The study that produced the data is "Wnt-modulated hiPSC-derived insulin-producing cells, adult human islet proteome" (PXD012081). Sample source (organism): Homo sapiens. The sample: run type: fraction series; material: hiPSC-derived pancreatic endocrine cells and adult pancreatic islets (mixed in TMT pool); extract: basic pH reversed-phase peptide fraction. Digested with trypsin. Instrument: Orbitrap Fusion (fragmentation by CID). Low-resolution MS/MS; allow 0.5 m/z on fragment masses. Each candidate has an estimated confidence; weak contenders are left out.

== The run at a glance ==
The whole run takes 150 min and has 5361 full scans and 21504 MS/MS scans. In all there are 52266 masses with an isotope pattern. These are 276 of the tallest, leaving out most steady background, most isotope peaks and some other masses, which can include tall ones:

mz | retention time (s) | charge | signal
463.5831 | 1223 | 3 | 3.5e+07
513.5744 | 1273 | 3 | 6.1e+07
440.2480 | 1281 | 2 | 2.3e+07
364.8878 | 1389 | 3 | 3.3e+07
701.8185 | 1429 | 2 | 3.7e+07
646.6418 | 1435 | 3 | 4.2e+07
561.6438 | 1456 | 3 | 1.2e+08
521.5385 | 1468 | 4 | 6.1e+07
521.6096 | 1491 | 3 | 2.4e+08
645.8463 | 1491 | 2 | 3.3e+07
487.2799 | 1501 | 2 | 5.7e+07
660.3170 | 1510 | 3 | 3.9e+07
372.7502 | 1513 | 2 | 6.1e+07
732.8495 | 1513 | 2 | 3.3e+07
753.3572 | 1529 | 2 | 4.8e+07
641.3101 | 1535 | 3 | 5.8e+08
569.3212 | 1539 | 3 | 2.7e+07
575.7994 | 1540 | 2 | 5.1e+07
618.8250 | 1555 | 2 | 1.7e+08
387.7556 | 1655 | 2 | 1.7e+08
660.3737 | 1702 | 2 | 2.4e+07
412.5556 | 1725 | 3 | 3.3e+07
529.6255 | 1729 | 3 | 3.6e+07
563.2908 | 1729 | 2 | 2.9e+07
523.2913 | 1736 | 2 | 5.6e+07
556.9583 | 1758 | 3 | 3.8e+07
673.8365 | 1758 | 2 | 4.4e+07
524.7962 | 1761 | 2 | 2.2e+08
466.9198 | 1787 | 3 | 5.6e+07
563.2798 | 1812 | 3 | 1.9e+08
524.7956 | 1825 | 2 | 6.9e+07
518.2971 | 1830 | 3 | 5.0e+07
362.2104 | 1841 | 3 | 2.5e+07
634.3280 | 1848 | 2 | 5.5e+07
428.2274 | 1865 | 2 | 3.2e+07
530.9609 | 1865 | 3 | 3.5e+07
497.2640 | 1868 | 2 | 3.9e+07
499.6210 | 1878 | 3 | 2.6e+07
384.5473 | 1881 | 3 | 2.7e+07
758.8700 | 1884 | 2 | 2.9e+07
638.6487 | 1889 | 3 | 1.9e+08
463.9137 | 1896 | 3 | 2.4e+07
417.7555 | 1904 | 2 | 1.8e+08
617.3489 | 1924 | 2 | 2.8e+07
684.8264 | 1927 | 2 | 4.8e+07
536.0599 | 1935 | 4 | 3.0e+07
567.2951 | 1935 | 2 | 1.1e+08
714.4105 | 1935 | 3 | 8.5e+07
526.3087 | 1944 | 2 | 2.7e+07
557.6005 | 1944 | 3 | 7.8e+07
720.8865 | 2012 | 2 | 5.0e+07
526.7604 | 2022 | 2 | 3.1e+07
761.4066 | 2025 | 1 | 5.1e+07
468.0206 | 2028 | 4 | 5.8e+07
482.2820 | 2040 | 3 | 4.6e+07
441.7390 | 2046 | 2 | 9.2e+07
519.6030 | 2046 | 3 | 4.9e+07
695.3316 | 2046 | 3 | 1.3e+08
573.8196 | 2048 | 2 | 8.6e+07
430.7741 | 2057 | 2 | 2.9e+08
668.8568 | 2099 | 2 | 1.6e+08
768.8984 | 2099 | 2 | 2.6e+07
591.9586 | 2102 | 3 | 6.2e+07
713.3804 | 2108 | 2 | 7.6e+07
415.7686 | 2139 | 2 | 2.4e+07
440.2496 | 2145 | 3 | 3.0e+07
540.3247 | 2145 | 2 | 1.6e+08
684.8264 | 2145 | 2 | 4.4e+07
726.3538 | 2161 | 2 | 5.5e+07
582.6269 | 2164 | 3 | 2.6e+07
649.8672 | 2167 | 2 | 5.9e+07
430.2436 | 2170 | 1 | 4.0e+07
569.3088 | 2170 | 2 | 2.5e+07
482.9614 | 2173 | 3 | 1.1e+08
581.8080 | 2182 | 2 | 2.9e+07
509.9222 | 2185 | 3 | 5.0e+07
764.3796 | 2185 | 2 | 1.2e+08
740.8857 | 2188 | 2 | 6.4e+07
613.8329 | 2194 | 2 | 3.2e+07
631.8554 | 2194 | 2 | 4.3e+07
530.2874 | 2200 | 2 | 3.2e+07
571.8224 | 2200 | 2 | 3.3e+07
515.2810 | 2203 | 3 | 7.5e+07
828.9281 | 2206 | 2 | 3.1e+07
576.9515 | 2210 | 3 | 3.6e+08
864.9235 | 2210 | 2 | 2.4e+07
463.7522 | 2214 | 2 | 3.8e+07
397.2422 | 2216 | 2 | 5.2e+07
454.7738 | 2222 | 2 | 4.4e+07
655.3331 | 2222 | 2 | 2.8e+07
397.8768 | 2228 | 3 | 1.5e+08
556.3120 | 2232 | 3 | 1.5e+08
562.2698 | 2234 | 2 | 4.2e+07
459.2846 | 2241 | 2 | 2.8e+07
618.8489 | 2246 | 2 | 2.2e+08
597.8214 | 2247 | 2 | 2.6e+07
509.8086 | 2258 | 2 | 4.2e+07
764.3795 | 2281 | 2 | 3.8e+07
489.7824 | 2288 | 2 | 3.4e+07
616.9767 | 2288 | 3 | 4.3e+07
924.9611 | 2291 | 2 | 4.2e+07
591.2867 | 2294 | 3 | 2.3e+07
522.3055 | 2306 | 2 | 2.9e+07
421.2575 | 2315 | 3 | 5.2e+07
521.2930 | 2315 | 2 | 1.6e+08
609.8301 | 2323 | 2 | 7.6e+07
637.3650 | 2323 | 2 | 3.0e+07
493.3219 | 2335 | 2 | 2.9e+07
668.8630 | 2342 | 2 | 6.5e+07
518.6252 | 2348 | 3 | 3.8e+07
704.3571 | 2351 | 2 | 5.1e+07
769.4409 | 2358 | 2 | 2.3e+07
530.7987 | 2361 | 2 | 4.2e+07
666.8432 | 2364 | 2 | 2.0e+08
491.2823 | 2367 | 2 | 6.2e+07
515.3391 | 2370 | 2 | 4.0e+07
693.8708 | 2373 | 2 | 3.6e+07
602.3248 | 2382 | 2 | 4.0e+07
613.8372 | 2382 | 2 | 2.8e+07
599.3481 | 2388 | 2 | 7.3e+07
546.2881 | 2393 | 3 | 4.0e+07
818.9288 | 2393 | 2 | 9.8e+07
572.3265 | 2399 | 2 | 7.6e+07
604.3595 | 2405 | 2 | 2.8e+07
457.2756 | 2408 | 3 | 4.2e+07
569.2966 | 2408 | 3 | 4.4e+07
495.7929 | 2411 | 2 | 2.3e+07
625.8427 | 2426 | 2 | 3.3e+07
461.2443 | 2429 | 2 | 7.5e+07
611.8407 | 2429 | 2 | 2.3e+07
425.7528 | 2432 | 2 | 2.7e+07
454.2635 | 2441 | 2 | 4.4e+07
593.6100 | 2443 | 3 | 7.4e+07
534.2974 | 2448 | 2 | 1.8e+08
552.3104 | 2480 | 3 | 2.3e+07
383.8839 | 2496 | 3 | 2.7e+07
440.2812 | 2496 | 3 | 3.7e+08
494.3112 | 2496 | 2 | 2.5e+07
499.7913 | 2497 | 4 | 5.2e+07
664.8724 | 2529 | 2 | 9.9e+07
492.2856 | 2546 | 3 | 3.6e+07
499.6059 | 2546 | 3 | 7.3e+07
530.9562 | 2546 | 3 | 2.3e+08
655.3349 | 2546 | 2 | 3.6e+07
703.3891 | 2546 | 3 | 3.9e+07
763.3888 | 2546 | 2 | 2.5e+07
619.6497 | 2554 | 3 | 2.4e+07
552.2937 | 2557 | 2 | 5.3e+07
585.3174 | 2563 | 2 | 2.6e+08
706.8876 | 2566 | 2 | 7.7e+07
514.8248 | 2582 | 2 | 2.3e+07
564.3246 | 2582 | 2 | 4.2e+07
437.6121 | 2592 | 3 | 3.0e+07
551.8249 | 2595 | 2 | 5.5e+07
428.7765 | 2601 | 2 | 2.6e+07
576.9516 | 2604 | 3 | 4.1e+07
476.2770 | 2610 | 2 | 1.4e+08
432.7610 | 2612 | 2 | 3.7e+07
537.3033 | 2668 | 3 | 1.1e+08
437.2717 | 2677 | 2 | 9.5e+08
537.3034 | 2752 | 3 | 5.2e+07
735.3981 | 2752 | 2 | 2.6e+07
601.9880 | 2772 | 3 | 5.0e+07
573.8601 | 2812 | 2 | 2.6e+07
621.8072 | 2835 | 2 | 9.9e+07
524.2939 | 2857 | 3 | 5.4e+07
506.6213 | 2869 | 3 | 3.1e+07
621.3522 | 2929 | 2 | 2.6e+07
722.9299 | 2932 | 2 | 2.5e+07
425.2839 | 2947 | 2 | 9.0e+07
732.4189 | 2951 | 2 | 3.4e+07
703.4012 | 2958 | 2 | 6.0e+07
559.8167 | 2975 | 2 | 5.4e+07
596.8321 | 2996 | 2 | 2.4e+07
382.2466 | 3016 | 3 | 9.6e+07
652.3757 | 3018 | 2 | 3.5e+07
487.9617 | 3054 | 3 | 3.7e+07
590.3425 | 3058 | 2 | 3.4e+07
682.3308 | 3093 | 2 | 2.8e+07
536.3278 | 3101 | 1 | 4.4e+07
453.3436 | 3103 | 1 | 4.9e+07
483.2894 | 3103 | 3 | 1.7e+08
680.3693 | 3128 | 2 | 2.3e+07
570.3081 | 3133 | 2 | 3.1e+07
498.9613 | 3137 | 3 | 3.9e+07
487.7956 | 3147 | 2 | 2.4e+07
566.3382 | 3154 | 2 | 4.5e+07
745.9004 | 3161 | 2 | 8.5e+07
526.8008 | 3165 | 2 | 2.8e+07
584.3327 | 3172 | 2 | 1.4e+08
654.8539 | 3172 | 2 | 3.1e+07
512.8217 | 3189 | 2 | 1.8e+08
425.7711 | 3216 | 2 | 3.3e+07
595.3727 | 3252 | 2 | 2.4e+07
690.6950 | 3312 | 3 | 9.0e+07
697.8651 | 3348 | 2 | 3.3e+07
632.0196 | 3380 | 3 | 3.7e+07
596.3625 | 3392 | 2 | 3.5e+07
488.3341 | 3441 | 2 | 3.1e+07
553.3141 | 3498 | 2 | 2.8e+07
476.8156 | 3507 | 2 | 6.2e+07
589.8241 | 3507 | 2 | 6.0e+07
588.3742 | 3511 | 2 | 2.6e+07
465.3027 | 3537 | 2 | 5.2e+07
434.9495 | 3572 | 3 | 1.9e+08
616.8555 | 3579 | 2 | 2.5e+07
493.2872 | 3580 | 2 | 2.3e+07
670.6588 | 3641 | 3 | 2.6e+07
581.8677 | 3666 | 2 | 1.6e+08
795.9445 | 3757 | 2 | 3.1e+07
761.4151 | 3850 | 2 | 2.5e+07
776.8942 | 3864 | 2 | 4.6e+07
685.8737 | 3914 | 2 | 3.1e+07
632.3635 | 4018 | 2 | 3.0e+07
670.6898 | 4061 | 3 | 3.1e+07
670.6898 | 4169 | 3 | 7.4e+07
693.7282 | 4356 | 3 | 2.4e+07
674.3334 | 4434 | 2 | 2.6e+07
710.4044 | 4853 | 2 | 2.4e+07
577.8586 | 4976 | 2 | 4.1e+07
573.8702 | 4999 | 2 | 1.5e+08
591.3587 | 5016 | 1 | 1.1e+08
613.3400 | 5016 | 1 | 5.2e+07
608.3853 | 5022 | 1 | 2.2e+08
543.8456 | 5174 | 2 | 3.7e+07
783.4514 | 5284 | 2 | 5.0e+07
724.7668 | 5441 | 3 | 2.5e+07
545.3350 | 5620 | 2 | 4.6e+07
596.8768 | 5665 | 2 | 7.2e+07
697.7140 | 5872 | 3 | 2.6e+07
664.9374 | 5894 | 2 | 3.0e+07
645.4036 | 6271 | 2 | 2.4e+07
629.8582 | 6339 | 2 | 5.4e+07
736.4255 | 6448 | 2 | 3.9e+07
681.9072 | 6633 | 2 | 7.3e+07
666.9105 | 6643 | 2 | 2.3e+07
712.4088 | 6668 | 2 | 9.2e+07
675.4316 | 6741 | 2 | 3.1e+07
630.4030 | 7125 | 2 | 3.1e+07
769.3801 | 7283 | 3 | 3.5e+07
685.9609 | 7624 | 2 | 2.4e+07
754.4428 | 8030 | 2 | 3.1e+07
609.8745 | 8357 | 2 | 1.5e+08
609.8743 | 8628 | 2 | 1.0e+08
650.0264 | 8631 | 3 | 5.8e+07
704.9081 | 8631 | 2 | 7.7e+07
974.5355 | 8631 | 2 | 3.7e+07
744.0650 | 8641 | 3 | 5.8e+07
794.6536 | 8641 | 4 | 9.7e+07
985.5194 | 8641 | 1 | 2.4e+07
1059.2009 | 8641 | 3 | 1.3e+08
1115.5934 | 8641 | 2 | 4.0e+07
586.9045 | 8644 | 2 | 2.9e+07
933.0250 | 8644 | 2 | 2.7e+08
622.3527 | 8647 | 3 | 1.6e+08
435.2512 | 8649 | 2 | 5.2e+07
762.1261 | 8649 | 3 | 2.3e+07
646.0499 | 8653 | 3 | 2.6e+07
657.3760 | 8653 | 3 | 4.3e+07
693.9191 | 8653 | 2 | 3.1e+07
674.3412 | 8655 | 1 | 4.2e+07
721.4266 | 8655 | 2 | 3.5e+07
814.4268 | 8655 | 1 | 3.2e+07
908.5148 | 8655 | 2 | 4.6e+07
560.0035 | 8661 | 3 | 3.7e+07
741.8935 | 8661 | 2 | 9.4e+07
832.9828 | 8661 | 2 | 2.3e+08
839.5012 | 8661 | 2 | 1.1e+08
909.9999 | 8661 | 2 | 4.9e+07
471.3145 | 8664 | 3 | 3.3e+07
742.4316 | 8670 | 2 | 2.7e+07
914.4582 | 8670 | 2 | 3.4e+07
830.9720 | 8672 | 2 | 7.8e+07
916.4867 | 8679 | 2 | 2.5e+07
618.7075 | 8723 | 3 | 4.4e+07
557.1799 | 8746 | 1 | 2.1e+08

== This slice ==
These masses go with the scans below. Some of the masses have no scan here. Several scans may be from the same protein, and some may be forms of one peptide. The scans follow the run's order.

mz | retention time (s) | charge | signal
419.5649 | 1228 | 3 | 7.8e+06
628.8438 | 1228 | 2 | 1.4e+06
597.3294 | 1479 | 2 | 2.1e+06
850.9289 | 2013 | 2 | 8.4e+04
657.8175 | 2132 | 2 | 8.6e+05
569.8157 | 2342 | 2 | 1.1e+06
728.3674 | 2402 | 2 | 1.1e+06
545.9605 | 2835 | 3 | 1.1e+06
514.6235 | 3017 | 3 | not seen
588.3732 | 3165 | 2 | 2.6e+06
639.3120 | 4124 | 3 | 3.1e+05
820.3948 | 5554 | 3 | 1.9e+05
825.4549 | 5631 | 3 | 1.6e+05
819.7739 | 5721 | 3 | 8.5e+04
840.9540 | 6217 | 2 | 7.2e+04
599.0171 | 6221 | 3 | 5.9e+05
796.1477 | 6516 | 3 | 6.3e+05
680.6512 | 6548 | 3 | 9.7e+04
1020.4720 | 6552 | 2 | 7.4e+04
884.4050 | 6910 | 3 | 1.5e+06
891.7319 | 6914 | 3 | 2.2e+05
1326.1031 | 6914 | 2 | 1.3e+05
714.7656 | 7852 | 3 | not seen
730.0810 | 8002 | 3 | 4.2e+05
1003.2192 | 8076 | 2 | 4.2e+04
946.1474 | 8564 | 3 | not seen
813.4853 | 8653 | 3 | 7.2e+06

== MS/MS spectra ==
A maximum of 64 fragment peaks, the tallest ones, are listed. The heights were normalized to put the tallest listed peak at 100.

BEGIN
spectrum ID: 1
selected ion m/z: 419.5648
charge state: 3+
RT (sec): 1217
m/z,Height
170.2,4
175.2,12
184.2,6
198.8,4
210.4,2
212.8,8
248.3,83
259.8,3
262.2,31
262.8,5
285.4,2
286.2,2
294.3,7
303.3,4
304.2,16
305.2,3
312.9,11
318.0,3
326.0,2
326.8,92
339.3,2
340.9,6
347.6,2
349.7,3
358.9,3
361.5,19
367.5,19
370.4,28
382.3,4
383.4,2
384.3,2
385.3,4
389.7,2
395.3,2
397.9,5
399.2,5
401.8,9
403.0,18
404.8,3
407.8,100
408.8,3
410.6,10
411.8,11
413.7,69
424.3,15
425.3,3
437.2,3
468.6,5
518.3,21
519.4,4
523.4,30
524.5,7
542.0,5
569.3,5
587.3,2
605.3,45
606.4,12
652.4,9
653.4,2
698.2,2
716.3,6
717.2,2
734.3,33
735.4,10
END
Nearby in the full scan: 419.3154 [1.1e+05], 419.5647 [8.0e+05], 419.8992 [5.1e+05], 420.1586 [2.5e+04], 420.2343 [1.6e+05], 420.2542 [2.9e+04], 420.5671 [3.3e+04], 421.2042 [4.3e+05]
Hits:
* (tmt)-HGVESTLER: 99%
Assignments: y1 175.2; y4 2+ 259.8; b3 2+ 262.2; y5 2+ 303.3; y2 304.2; b4 2+ 326.8; a1 339.3; b5 2+ 370.4; b6-H2O 2+ 411.8; precursor-H2O 3+ 413.7; b2 424.3; b2 iso1 425.3; y4 518.3; y4 iso1 519.4; b3 523.4; b3 iso1 524.5; y5 605.3; y5 iso1 606.4; b4 652.4; b4 iso1 653.4; y6 734.3; y6 iso1 735.4

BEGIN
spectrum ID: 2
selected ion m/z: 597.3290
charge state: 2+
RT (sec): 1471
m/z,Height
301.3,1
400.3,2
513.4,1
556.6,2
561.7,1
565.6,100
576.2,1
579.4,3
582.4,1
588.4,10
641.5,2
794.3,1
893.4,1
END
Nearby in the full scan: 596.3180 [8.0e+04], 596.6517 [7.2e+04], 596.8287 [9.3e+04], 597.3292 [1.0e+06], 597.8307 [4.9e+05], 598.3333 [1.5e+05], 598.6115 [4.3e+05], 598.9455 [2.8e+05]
Hits:
* (tmt)-AVLQSM(ox)SGR: 90%
Assignments: precursor-H2O 2+ 588.4; b4 641.5

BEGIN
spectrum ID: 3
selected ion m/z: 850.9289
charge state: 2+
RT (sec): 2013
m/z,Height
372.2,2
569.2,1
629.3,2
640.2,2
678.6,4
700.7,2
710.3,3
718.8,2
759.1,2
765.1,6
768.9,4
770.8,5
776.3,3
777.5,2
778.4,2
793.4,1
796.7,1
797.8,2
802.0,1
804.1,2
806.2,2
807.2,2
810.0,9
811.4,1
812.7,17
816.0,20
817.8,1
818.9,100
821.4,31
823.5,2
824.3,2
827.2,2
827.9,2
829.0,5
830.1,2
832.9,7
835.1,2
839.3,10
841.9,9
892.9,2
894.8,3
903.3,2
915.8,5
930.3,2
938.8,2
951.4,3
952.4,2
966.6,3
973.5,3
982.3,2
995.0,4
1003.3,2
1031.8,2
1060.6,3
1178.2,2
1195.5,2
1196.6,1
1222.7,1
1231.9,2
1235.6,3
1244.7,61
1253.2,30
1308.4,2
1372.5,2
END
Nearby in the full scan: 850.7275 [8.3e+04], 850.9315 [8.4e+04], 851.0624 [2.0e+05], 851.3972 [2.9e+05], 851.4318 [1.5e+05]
Hits:
* (tmt)-VAQTAC(cam)M(ox)SAC(cam)K(tmt): 90%
Assignments: y5-H2O 823.5; precursor-H2O 2+ 841.9

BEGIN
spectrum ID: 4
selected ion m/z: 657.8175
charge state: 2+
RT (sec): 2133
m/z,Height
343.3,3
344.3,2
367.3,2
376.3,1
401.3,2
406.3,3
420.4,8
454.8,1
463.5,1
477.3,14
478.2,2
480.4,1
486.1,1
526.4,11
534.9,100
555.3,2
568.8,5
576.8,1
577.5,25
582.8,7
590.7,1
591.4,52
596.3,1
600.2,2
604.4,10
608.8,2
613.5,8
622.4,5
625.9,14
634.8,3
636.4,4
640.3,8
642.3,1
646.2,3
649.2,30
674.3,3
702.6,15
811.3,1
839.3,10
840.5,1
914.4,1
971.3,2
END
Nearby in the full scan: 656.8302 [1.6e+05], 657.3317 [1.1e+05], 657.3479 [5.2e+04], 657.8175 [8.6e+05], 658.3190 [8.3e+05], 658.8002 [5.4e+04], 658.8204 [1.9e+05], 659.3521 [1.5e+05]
Hits:
* (tmt)-NGPGFHNDID: 99%
Assignments: b6 2+ 420.4; b7 2+ or y9-H2O 2+ 477.3; b8 2+ 534.9; b4 555.3; b9 2+ 591.4; y5 613.5; precursor-H2O 2+ 649.2; b5 702.6; b6 839.3

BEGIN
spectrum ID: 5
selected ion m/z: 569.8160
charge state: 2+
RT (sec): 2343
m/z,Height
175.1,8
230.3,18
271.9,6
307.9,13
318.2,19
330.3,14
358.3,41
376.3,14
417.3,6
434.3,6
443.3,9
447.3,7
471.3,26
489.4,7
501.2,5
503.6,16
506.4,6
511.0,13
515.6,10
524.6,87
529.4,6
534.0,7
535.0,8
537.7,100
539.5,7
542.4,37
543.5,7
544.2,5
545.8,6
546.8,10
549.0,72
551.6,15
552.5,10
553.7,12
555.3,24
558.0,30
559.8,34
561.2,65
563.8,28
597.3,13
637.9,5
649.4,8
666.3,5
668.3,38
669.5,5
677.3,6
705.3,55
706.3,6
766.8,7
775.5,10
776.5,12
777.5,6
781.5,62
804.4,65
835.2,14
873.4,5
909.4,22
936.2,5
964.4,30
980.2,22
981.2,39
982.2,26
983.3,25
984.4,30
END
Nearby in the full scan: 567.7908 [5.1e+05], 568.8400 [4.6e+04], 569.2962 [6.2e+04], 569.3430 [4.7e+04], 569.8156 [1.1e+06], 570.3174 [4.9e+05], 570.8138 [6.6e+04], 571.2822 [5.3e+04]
Hits:
* (tmt)-QIAYVC(cam)R: 99%
Assignments: y1 175.1; y2-NH3 318.2; a1 330.3; b1 358.3; y3-NH3 417.3; y3 434.3; a2 443.3; b2 471.3; b3 542.4; b3 iso1 543.5; precursor-H2O 2+ 561.2; y4 597.3; y5 668.3; a4 677.3; b4 705.3; b4 iso1 706.3; a5 776.5; y6 781.5; b5 804.4; b6 964.4

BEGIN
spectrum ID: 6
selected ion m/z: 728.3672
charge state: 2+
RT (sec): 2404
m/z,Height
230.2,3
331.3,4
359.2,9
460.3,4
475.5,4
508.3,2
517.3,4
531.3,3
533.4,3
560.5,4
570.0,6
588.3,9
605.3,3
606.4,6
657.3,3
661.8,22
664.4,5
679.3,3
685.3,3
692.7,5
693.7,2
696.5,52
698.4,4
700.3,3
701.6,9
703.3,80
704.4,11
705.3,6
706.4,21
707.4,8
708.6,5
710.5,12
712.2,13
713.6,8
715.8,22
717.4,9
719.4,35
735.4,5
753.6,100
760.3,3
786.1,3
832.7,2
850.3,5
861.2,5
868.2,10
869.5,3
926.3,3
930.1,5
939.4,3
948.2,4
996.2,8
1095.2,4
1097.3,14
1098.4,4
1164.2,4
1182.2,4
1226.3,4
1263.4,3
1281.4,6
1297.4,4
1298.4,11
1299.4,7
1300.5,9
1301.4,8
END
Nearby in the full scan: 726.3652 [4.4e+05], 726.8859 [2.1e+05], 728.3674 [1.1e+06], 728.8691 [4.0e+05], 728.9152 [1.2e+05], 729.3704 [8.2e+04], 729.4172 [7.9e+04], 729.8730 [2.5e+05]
Hits:
* (tmt)-ETGAN(deam)GTSFSVR: 99%
Assignments: a1 331.3; b1 359.2; b2 460.3; y4 508.3; b3 517.3; b4 588.3; y6-NH3 679.3; b5-H2O 685.3; y6 696.5; b5 703.3; b5 iso1 704.4; precursor-H2O 2+ 719.4; y7-H2O 735.4; y7 753.6; b6 760.3; y8-H2O 850.3; b7 861.2; y8 868.2; y9 939.4; b8 948.2; y10 996.2; y11 1097.3; y11 iso1 1098.4; b11-H2O 1263.4; b11 1281.4

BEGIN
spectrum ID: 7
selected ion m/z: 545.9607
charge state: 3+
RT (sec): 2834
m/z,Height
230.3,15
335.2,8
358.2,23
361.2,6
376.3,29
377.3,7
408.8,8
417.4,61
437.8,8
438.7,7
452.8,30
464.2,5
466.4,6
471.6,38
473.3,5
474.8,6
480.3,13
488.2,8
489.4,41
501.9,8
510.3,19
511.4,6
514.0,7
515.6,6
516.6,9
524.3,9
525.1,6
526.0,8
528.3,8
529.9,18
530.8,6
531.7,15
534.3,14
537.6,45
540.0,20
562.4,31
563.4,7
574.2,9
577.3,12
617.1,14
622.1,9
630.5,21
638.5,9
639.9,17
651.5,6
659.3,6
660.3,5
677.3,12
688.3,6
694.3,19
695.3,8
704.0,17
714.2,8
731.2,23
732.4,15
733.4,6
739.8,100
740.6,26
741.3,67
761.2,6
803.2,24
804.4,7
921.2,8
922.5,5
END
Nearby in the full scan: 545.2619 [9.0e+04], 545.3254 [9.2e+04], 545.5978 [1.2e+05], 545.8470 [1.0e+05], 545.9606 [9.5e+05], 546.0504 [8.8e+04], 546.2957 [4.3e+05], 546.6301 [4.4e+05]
Hits:
* (tmt)-MQQADRDWK(tmt): 99%
Assignments: b1 361.2; y1 376.3; y1 iso1 377.3; y4 2+ 417.4; y5 2+ 474.8; b6 2+ 480.3; b2 489.4; y6 2+ 510.3; b7 2+ 537.6; precursor-H2O 3+ 540.0; y2 562.4; y2 iso1 563.4; y7 2+ 574.2; y8 2+ 638.5; y3 677.3; b4 688.3; b5 803.2; b5 iso1 804.4

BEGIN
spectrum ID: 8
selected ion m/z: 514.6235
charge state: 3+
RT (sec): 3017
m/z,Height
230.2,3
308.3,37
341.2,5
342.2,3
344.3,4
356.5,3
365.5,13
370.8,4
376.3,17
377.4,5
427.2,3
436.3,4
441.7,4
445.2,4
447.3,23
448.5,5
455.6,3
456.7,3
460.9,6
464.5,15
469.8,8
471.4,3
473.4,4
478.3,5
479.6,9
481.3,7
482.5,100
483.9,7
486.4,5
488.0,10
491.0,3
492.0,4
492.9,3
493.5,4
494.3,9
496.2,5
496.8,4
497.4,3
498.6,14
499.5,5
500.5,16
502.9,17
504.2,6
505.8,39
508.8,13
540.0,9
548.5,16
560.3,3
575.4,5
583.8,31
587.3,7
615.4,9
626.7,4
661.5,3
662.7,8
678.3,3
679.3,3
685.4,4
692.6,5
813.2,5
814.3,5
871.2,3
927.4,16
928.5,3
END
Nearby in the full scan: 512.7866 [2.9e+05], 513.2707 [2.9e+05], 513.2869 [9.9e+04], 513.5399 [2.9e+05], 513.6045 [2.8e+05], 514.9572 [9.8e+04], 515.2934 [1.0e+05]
Hits:
* (tmt)-VEEPENPAAK(tmt): 60%
* something else: 40%
Assignments: y4 2+ 308.3; y5 2+ 365.5; y1 376.3; y1 iso1 377.4; y2 447.3; y2 iso1 448.5; b6 2+ 464.5; y7 2+ 478.3; precursor-H2O 3+ 508.8; b8 2+ 548.5; b9 2+ 583.8; b3 587.3; y4 615.4; b6 927.4; b6 iso1 928.5

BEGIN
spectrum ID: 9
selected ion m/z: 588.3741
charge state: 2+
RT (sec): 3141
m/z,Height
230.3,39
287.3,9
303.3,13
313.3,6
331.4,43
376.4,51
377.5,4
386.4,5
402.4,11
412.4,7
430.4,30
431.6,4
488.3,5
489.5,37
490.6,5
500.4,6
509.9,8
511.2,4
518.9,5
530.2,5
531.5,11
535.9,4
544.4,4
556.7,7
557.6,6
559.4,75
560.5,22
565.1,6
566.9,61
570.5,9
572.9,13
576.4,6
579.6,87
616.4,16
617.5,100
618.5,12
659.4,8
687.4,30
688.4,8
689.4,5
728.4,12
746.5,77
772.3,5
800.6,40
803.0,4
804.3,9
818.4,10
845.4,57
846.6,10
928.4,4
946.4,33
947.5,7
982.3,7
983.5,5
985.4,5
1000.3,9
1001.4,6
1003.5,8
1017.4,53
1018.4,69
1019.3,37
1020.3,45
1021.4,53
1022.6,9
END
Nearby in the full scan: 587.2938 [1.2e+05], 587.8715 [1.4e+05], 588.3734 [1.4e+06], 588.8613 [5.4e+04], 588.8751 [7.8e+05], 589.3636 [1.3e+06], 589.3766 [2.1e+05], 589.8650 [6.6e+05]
Hits:
* (tmt)-TVEGALK(tmt): 99%
Assignments: a1 303.3; b1 331.4; y1 376.4; y1 iso1 377.5; a2 402.4; b2-H2O 412.4; b2 430.4; y2 489.5; y2 iso1 490.6; a3 531.5; b3 559.4; precursor-H2O 2+ 579.6; b4 616.4; y4 617.5; y4 iso1 618.5; a5 659.4; b5 687.4; b5 iso1 688.4; y5-H2O 728.4; y5 746.5; b6 800.6; y6 845.4; y6 iso1 846.6

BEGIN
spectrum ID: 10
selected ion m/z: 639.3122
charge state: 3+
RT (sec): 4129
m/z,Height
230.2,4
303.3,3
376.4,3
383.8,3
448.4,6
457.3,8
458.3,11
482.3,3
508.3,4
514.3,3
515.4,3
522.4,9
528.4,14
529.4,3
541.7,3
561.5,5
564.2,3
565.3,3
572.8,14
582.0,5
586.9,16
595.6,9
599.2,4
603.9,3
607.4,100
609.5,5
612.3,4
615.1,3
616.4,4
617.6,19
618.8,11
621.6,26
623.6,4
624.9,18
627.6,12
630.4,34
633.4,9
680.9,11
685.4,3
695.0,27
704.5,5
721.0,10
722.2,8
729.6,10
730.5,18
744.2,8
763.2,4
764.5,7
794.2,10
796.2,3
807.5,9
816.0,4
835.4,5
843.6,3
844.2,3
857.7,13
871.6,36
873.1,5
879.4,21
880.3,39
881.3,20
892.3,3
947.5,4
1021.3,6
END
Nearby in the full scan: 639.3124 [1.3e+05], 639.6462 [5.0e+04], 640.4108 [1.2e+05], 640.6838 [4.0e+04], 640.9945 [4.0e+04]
Hits:
* (tmt)-VEYTLGEESEAPGQR with a sodium ion in place of a proton (+21.982 Da) (unlocalised): 90%
Assignments: y2 303.3; y8 2+ 448.4; y4 457.3; b2 458.3; y5 528.4; y5 iso1 529.4; b8 2+ 586.9; b3 or b9-H2O 2+ 621.6; b9 2+ 630.4; precursor-H2O 3+ 633.4; b10 2+ 695.0; b4-H2O 704.5; y13-H2O 2+ 721.0; y7 744.2; y14 2+ 794.2; b13 2+ or a5 807.5; b5 835.4; b14 2+ 871.6

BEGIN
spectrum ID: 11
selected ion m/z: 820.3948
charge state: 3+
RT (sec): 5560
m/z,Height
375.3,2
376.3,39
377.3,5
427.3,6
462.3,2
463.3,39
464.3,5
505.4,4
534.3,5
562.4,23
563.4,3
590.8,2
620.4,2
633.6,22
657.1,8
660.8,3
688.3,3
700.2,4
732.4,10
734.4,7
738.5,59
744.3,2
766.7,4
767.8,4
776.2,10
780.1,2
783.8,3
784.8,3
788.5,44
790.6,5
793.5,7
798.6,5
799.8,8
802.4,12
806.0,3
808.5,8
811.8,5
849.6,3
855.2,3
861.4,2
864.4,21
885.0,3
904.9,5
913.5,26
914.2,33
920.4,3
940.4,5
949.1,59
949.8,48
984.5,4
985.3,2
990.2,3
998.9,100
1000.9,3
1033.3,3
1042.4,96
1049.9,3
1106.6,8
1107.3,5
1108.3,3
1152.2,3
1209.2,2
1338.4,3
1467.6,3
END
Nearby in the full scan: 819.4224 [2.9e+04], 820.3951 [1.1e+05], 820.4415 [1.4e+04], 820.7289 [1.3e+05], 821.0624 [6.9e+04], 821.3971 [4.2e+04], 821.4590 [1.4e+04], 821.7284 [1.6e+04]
Hits:
* (tmt)-C(cam)GSPSDSSTTEEMEVAVSK(tmt): 99%
Assignments: y1 376.3; y1 iso1 377.3; y2 463.3; y2 iso1 464.3; b3 534.3; y3 562.4; y3 iso1 563.4; y4 633.6; b11-H2O 2+ 660.8; y5 732.4; b12 2+ 734.4; b13 2+ 799.8; b14 2+ 864.4; b15-H2O 2+ 904.9; b15 2+ 914.2; b7 920.4; b16-H2O 2+ 940.4; b16 2+ 949.8; b17 2+ 998.9; b18 2+ 1042.4; b12 1467.6

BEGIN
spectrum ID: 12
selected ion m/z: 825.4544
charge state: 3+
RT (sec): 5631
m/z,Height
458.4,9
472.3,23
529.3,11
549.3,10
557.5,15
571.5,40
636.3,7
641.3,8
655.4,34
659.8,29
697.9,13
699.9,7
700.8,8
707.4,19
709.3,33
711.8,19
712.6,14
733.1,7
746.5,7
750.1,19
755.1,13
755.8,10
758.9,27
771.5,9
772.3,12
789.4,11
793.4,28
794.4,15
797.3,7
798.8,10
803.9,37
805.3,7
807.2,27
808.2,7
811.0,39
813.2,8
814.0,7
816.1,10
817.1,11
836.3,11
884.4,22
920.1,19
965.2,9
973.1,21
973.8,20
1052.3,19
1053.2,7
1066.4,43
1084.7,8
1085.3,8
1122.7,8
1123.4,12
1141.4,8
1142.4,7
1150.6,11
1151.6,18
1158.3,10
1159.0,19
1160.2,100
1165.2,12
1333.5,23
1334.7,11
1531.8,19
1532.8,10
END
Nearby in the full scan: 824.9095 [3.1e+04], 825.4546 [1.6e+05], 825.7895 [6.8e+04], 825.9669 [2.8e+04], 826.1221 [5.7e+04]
Hits:
* (tmt)-IGEGK(tmt)PTPALSEEASSSSIR: 99%
Assignments: b5 2+ 472.3; b3 529.3; y5 549.3; b7 2+ 571.5; y6 636.3; b9 2+ 655.4; y7 707.4; b10 2+ or y19 3+ 711.8; b11-H2O 2+ 746.5; b11 2+ 755.8; b12-H2O 2+ 811.0; y8 836.3; b13 2+ 884.4; b14 2+ 920.1; y17 2+ 973.8; y10 1052.3; y10 iso1 1053.2; y19 2+ 1066.4; b19 2+ 1150.6; y13 1333.5; y13 iso1 1334.7; y15 1531.8; y15 iso1 1532.8

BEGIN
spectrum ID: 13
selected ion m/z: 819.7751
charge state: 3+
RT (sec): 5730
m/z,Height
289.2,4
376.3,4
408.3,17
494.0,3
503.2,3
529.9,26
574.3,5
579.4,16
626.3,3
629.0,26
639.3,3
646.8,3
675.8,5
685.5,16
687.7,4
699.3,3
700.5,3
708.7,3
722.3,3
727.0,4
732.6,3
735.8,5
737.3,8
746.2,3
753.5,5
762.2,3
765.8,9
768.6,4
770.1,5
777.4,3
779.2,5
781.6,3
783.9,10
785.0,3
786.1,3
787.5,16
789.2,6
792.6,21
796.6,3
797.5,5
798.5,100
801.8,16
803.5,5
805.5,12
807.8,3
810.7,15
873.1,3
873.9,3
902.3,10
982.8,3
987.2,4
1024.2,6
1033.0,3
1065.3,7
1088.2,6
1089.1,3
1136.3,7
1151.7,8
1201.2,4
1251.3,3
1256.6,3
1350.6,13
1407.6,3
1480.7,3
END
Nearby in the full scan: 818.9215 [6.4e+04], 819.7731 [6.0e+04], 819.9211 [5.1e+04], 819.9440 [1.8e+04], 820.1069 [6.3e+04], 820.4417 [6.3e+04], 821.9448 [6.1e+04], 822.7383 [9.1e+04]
Hits:
* (tmt)-K(tmt)IDQDVVITNSYETAM(ox)R: 99%
Assignments: b3 2+ 408.3; b5 2+ 529.9; b6 2+ 579.4; b7 2+ 629.0; b8 2+ 685.5; b10-H2O 2+ 783.9; a3 787.5; b3-H2O 797.5; b3-NH3 798.5; b13 2+ 982.8

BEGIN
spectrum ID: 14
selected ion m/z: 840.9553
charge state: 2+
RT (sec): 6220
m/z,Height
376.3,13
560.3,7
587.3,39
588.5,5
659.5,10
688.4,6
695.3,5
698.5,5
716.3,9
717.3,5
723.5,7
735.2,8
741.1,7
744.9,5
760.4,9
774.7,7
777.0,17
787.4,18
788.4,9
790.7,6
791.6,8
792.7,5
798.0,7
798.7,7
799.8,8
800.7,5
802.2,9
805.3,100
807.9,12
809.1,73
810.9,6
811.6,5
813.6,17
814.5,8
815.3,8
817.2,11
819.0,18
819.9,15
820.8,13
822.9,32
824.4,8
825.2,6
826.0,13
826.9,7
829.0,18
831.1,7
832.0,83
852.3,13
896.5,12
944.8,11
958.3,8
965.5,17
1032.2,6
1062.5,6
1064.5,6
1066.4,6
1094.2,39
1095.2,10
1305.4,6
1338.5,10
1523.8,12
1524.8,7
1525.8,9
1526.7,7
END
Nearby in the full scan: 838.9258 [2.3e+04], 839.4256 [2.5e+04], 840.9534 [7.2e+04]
Hits:
* (tmt)-LGC(cam)YELEPNK(tmt): 99%
Assignments: y1 376.3; b3 560.3; y3 587.3; y3 iso1 588.5; a4 695.3; y4 716.3; y4 iso1 717.3; b4 723.5; y5-H2O 811.6; a5 824.4; precursor-H2O 2+ 832.0; b5 852.3; y6 958.3; b6 965.5; a7 1066.4; b7 1094.2; b7 iso1 1095.2; b9 1305.4; y9 1338.5

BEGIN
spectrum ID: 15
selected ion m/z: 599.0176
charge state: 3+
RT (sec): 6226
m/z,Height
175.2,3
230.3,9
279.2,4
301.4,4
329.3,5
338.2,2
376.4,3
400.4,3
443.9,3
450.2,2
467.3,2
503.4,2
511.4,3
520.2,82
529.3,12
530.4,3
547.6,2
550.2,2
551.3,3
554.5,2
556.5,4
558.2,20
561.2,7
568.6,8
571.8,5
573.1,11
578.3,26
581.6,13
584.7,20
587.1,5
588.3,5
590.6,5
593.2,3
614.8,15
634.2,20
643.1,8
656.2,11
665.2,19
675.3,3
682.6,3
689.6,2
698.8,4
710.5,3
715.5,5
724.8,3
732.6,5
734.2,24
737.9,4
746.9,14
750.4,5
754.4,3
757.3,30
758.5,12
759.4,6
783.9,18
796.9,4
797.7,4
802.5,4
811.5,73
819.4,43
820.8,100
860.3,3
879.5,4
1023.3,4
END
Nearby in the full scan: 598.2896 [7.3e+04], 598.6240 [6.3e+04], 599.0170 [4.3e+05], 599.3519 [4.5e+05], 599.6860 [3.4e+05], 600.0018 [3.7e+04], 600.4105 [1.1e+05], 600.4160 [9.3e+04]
Hits:
* (tmt)-VAELDK(tmt)ITYER: 99%
Assignments: y1 175.2; b1 329.3; b2 400.4; y3-NH3 450.2; y3 467.3; y6 2+ 520.2; b3 529.3; b3 iso1 530.4; y4-H2O 550.2; b6 2+ 558.2; b7 2+ 614.8; y8 2+ 634.2; b8 2+ 665.2; y10 2+ 734.2; b9 2+ 746.9; b5 757.3; b5 iso1 758.5

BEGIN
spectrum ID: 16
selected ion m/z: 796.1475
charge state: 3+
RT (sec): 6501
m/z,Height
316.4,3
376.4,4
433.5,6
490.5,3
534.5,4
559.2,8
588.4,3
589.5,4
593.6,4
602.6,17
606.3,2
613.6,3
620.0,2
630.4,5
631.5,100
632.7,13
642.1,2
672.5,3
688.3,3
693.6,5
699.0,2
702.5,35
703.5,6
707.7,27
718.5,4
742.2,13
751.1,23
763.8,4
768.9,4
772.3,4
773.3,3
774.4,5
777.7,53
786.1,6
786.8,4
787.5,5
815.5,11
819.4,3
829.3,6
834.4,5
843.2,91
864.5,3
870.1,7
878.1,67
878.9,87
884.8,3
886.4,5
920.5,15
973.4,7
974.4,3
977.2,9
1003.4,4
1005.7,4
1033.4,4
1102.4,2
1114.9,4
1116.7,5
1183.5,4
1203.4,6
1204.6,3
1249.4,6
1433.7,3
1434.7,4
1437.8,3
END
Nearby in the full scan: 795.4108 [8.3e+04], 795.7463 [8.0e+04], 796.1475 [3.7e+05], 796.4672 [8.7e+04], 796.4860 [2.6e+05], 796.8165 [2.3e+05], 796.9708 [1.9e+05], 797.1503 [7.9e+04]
Hits:
* (tmt)-K(tmt)TVQSNSPISALAPTGK(tmt): 99%
Assignments: y1 376.4; y2 433.5; y3 534.5; b6 2+ or a1 559.2; b7 2+ 602.6; y4 631.5; y4 iso1 632.7; b2 688.3; y5 702.5; y5 iso1 703.5; b9 2+ 707.7; b10-H2O 2+ 742.2; b10 2+ 751.1; b11-H2O 2+ 777.7; b3 787.5; y6 815.5; b12 2+ 843.2; b13 2+ 878.9; b15 2+ 977.2; b6 1116.7

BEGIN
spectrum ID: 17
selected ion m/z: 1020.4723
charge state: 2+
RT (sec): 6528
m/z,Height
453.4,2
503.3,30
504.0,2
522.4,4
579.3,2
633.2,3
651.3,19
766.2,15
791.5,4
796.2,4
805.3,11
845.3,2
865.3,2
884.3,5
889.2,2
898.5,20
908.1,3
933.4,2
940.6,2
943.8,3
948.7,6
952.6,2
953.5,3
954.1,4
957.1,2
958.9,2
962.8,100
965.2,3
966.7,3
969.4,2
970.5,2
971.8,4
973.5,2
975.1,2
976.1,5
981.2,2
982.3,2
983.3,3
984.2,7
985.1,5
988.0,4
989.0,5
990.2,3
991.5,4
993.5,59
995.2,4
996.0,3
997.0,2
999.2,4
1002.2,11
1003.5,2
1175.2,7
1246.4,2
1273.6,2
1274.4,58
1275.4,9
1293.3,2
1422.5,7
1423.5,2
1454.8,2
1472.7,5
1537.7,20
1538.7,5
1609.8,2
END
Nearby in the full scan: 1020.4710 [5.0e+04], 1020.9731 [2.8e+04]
Hits:
* (tmt)-TGDPNMGDSAVPTHWEP: 99%
Assignments: b3 503.3; y5-H2O 651.3; y6 766.2; b14 2+ 805.3; b6 845.3; y7 865.3; b7-H2O 884.3; b15 2+ 898.5; b16 2+ 962.8; b11 1274.4; b11 iso1 1275.4; y13-H2O 1422.5; b13 1472.7; y14 1537.7; y14 iso1 1538.7

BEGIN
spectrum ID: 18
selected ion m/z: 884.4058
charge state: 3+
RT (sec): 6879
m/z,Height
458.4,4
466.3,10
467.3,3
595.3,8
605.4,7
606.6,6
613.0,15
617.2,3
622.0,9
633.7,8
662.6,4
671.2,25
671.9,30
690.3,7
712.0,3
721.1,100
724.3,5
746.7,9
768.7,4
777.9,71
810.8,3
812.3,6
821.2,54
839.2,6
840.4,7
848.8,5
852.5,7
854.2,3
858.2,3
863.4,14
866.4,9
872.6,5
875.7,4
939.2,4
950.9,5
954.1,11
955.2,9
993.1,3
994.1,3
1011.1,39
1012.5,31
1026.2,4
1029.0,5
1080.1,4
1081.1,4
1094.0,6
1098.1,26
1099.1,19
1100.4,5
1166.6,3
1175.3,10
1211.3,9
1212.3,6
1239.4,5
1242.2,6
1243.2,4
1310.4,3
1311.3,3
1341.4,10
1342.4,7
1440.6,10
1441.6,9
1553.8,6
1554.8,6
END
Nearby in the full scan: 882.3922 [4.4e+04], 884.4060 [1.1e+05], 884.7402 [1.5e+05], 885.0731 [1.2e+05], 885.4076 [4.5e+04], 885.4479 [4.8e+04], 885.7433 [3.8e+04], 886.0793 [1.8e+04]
Hits:
* (tmt)-EVFSSC(cam)SSEVVLSGDDEEYQR: 99%
Assignments: y3 466.3; y3 iso1 467.3; y4 595.3; b10 2+ 671.2; b11 2+ 721.1; y5 724.3; b13 2+ 821.2; y6 839.2; b14-H2O 2+ 840.4; b6 939.2; y7 954.1; y7 iso1 955.2; y8 1011.1; b7 1026.2; b17 2+ 1029.0; y9 1098.1; y9 iso1 1099.1; b19 2+ 1175.3; y10 1211.3; y10 iso1 1212.3; b9 1242.2; b9 iso1 1243.2; y11 1310.4; y11 iso1 1311.3; b10 1341.4; b10 iso1 1342.4; b11 1440.6; b11 iso1 1441.6

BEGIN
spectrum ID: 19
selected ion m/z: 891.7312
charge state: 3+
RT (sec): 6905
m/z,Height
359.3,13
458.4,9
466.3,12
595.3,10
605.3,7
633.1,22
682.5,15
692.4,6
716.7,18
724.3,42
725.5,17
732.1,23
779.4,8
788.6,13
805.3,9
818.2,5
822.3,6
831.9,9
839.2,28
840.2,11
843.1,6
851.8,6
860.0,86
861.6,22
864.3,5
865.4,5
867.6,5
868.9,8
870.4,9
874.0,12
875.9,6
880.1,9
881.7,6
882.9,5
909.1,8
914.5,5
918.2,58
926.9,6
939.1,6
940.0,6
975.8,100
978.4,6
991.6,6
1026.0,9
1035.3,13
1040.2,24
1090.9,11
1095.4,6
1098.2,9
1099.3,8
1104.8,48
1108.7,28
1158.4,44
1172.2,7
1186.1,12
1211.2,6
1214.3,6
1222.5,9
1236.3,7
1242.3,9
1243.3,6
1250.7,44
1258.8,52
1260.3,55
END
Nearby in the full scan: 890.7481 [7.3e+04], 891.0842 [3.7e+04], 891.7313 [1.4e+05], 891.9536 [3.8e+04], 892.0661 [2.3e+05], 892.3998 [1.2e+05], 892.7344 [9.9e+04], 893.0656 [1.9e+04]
Hits: no peptide assigned

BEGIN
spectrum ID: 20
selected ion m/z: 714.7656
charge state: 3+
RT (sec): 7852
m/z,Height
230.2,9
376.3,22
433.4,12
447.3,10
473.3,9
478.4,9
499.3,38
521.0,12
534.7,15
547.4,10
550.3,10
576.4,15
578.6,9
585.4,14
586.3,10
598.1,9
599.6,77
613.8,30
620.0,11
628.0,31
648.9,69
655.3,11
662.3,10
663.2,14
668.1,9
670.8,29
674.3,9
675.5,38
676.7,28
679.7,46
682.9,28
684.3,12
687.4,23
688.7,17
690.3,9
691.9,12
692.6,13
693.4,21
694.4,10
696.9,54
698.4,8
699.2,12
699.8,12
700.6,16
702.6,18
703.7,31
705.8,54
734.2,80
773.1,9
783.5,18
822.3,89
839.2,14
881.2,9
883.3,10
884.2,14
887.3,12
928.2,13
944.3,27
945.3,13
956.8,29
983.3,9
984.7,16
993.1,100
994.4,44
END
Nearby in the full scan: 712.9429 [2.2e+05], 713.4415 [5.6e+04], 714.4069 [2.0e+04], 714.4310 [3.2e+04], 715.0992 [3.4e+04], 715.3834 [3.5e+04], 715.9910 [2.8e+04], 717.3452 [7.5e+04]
Hits:
* (tmt)-GPDVK(tmt)LEGPDVSLK(tmt) picked at isotope +1: 99%
Assignments: y1 376.3; b5 2+ 478.4; b3 499.3; y3 576.4; b4 598.1; b7 2+ 599.6; b8 2+ 628.0; y4 675.5; b9 2+ 676.7; b10 2+ 734.2; b11 2+ 783.5; y11 2+ 822.3; y13 2+ 928.2

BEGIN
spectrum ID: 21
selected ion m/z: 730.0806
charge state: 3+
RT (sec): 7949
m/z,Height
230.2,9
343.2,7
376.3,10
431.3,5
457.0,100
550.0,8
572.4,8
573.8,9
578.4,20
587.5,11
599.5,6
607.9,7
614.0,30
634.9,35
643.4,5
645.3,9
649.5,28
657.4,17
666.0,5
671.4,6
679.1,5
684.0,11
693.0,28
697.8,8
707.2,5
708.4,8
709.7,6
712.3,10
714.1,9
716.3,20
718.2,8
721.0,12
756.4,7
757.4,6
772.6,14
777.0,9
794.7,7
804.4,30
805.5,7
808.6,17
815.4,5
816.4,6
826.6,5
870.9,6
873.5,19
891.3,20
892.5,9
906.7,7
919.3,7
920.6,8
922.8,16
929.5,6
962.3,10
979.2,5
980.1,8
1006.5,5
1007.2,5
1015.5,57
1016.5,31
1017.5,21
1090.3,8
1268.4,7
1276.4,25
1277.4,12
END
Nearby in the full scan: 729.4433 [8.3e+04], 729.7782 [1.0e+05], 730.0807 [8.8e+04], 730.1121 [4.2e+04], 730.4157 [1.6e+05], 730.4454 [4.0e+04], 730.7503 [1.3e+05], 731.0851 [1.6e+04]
Hits:
* (tmt)-K(tmt)PIDWGAASPAVQSFR: 99%
Assignments: b4 2+ 457.0; b6 2+ 578.4; b1 587.5; b7 2+ 614.0; b8 2+ 649.5; b9 2+ 693.0; y6 707.2; b11 2+ 777.0; y7 804.4; y7 iso1 805.5; b12 2+ 826.6; y8 891.3; y9 962.3; y11 1090.3; y12 1276.4; y12 iso1 1277.4

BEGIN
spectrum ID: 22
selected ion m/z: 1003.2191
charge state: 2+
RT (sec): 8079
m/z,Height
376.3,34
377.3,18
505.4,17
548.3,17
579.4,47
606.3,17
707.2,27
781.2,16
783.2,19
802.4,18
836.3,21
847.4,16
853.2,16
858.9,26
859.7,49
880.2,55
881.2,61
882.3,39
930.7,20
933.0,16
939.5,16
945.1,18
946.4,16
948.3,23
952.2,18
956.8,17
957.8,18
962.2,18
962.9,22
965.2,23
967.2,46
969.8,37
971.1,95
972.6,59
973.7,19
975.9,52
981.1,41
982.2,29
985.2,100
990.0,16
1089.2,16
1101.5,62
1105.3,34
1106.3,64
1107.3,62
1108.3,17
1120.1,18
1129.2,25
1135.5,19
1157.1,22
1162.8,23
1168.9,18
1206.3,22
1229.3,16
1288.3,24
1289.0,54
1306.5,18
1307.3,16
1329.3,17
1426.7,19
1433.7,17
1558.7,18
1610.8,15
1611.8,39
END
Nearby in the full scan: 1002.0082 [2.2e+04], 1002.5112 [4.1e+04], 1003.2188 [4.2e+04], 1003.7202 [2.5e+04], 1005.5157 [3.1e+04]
Hits: no peptide assigned

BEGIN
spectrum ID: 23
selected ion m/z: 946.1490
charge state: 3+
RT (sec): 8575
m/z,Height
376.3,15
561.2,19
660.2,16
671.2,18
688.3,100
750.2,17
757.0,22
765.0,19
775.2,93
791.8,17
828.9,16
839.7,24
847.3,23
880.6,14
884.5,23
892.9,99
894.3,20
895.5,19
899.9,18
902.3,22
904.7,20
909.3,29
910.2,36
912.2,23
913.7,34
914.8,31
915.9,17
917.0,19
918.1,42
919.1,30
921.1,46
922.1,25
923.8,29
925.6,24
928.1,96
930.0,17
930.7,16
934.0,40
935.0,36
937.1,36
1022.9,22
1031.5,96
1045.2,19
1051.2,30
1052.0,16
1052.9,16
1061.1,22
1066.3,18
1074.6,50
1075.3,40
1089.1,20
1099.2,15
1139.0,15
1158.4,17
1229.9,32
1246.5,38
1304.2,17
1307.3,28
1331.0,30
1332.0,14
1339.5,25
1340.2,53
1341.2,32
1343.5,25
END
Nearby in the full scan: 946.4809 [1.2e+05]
Hits:
* (tmt)-DSEVDFEQQWNALK(tmt)PNTNSR: 99%
Assignments: y3 376.3; b3 561.2; b4 660.2; y6-NH3 671.2; y6 688.3; b5 775.2; b12 2+ 839.7; y13-H2O 2+ 884.5; a6 894.3; y15 2+ 1031.5; b14 2+ 1075.3; y16 2+ 1089.1; y17 2+ 1139.0; y8 1158.4; y9 1229.9; y19 2+ 1246.5; b9 1307.3; y10 1343.5

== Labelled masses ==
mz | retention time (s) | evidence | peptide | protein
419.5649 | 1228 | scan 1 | (tmt)-HGVESTLER | EIF4G1
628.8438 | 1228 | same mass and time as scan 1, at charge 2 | (tmt)-HGVESTLER | EIF4G1
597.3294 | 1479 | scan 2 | (tmt)-AVLQSM(ox)SGR | CHD7 (or a close relative)
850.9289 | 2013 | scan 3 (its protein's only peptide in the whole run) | (tmt)-VAQTAC(cam)M(ox)SAC(cam)K(tmt) | EXOC6B (rests on one peptide)
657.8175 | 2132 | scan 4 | (tmt)-NGPGFHNDID | FUBP3
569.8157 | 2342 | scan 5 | (tmt)-QIAYVC(cam)R | MAP4K5 (or a close relative)
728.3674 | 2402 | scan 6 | (tmt)-ETGAN(deam)GTSFSVR | BRPF1
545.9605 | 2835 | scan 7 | (tmt)-MQQADRDWK(tmt) | NIPBL
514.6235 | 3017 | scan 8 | (tmt)-VEEPENPAAK(tmt) (uncertain) | CHD7, if the peptide is right
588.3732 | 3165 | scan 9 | (tmt)-TVEGALK(tmt) | IMMT
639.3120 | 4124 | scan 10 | (tmt)-VEYTLGEESEAPGQR, carrying a sodium ion in place of a proton (+21.982 Da) at an undetermined site | EIF4G1
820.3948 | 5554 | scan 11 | (tmt)-C(cam)GSPSDSSTTEEMEVAVSK(tmt) | AKT2
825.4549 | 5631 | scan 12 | (tmt)-IGEGK(tmt)PTPALSEEASSSSIR | IMMT
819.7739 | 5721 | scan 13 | (tmt)-K(tmt)IDQDVVITNSYETAM(ox)R | NIPBL
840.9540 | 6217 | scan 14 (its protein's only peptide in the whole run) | (tmt)-LGC(cam)YELEPNK(tmt) | UBN2 (rests on one peptide)
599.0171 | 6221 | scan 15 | (tmt)-VAELDK(tmt)ITYER | SMC4
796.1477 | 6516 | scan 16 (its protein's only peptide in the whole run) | (tmt)-K(tmt)TVQSNSPISALAPTGK(tmt) | VAPB (rests on one peptide)
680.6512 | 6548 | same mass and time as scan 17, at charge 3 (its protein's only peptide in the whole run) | (tmt)-TGDPNMGDSAVPTHWEP | CEL (rests on one peptide)
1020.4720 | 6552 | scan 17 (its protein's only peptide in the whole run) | (tmt)-TGDPNMGDSAVPTHWEP | CEL (rests on one peptide)
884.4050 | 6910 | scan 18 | (tmt)-EVFSSC(cam)SSEVVLSGDDEEYQR | AHNAK
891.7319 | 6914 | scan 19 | not assigned | -
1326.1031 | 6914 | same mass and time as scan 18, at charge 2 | (tmt)-EVFSSC(cam)SSEVVLSGDDEEYQR | AHNAK
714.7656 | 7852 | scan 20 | (tmt)-GPDVK(tmt)LEGPDVSLK(tmt) picked at isotope +1 | AHNAK
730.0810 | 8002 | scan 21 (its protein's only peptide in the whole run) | (tmt)-K(tmt)PIDWGAASPAVQSFR | CRYGS (rests on one peptide)
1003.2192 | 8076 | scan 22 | not assigned | -
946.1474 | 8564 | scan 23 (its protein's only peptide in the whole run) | (tmt)-DSEVDFEQQWNALK(tmt)PNTNSR | LMTK2 (rests on one peptide)
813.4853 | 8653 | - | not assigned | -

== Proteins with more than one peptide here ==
- Scans 1 and 10: 2 peptides of Eukaryotic translation initiation factor 4 gamma 1 (EIF4G1, Q04637). These scans cover residues 1281-1289 and 1422-1436 of its 1599 residues.
- Scans 7 and 13: 2 peptides of Nipped-B-like protein (NIPBL, Q6KC79). These scans cover residues 1520-1536 and 2248-2256 of its 2804 residues.
- Scans 9 and 12: 2 peptides of MICOS complex subunit MIC60 (IMMT, Q16891). These scans cover residues 176-195 and 276-282 of its 758 residues.
- Scans 18 and 20: 2 peptides of Neuroblast differentiation-associated protein AHNAK (AHNAK, Q09666). These scans cover residues 103-123 and 5268-5281 of its 5890 residues.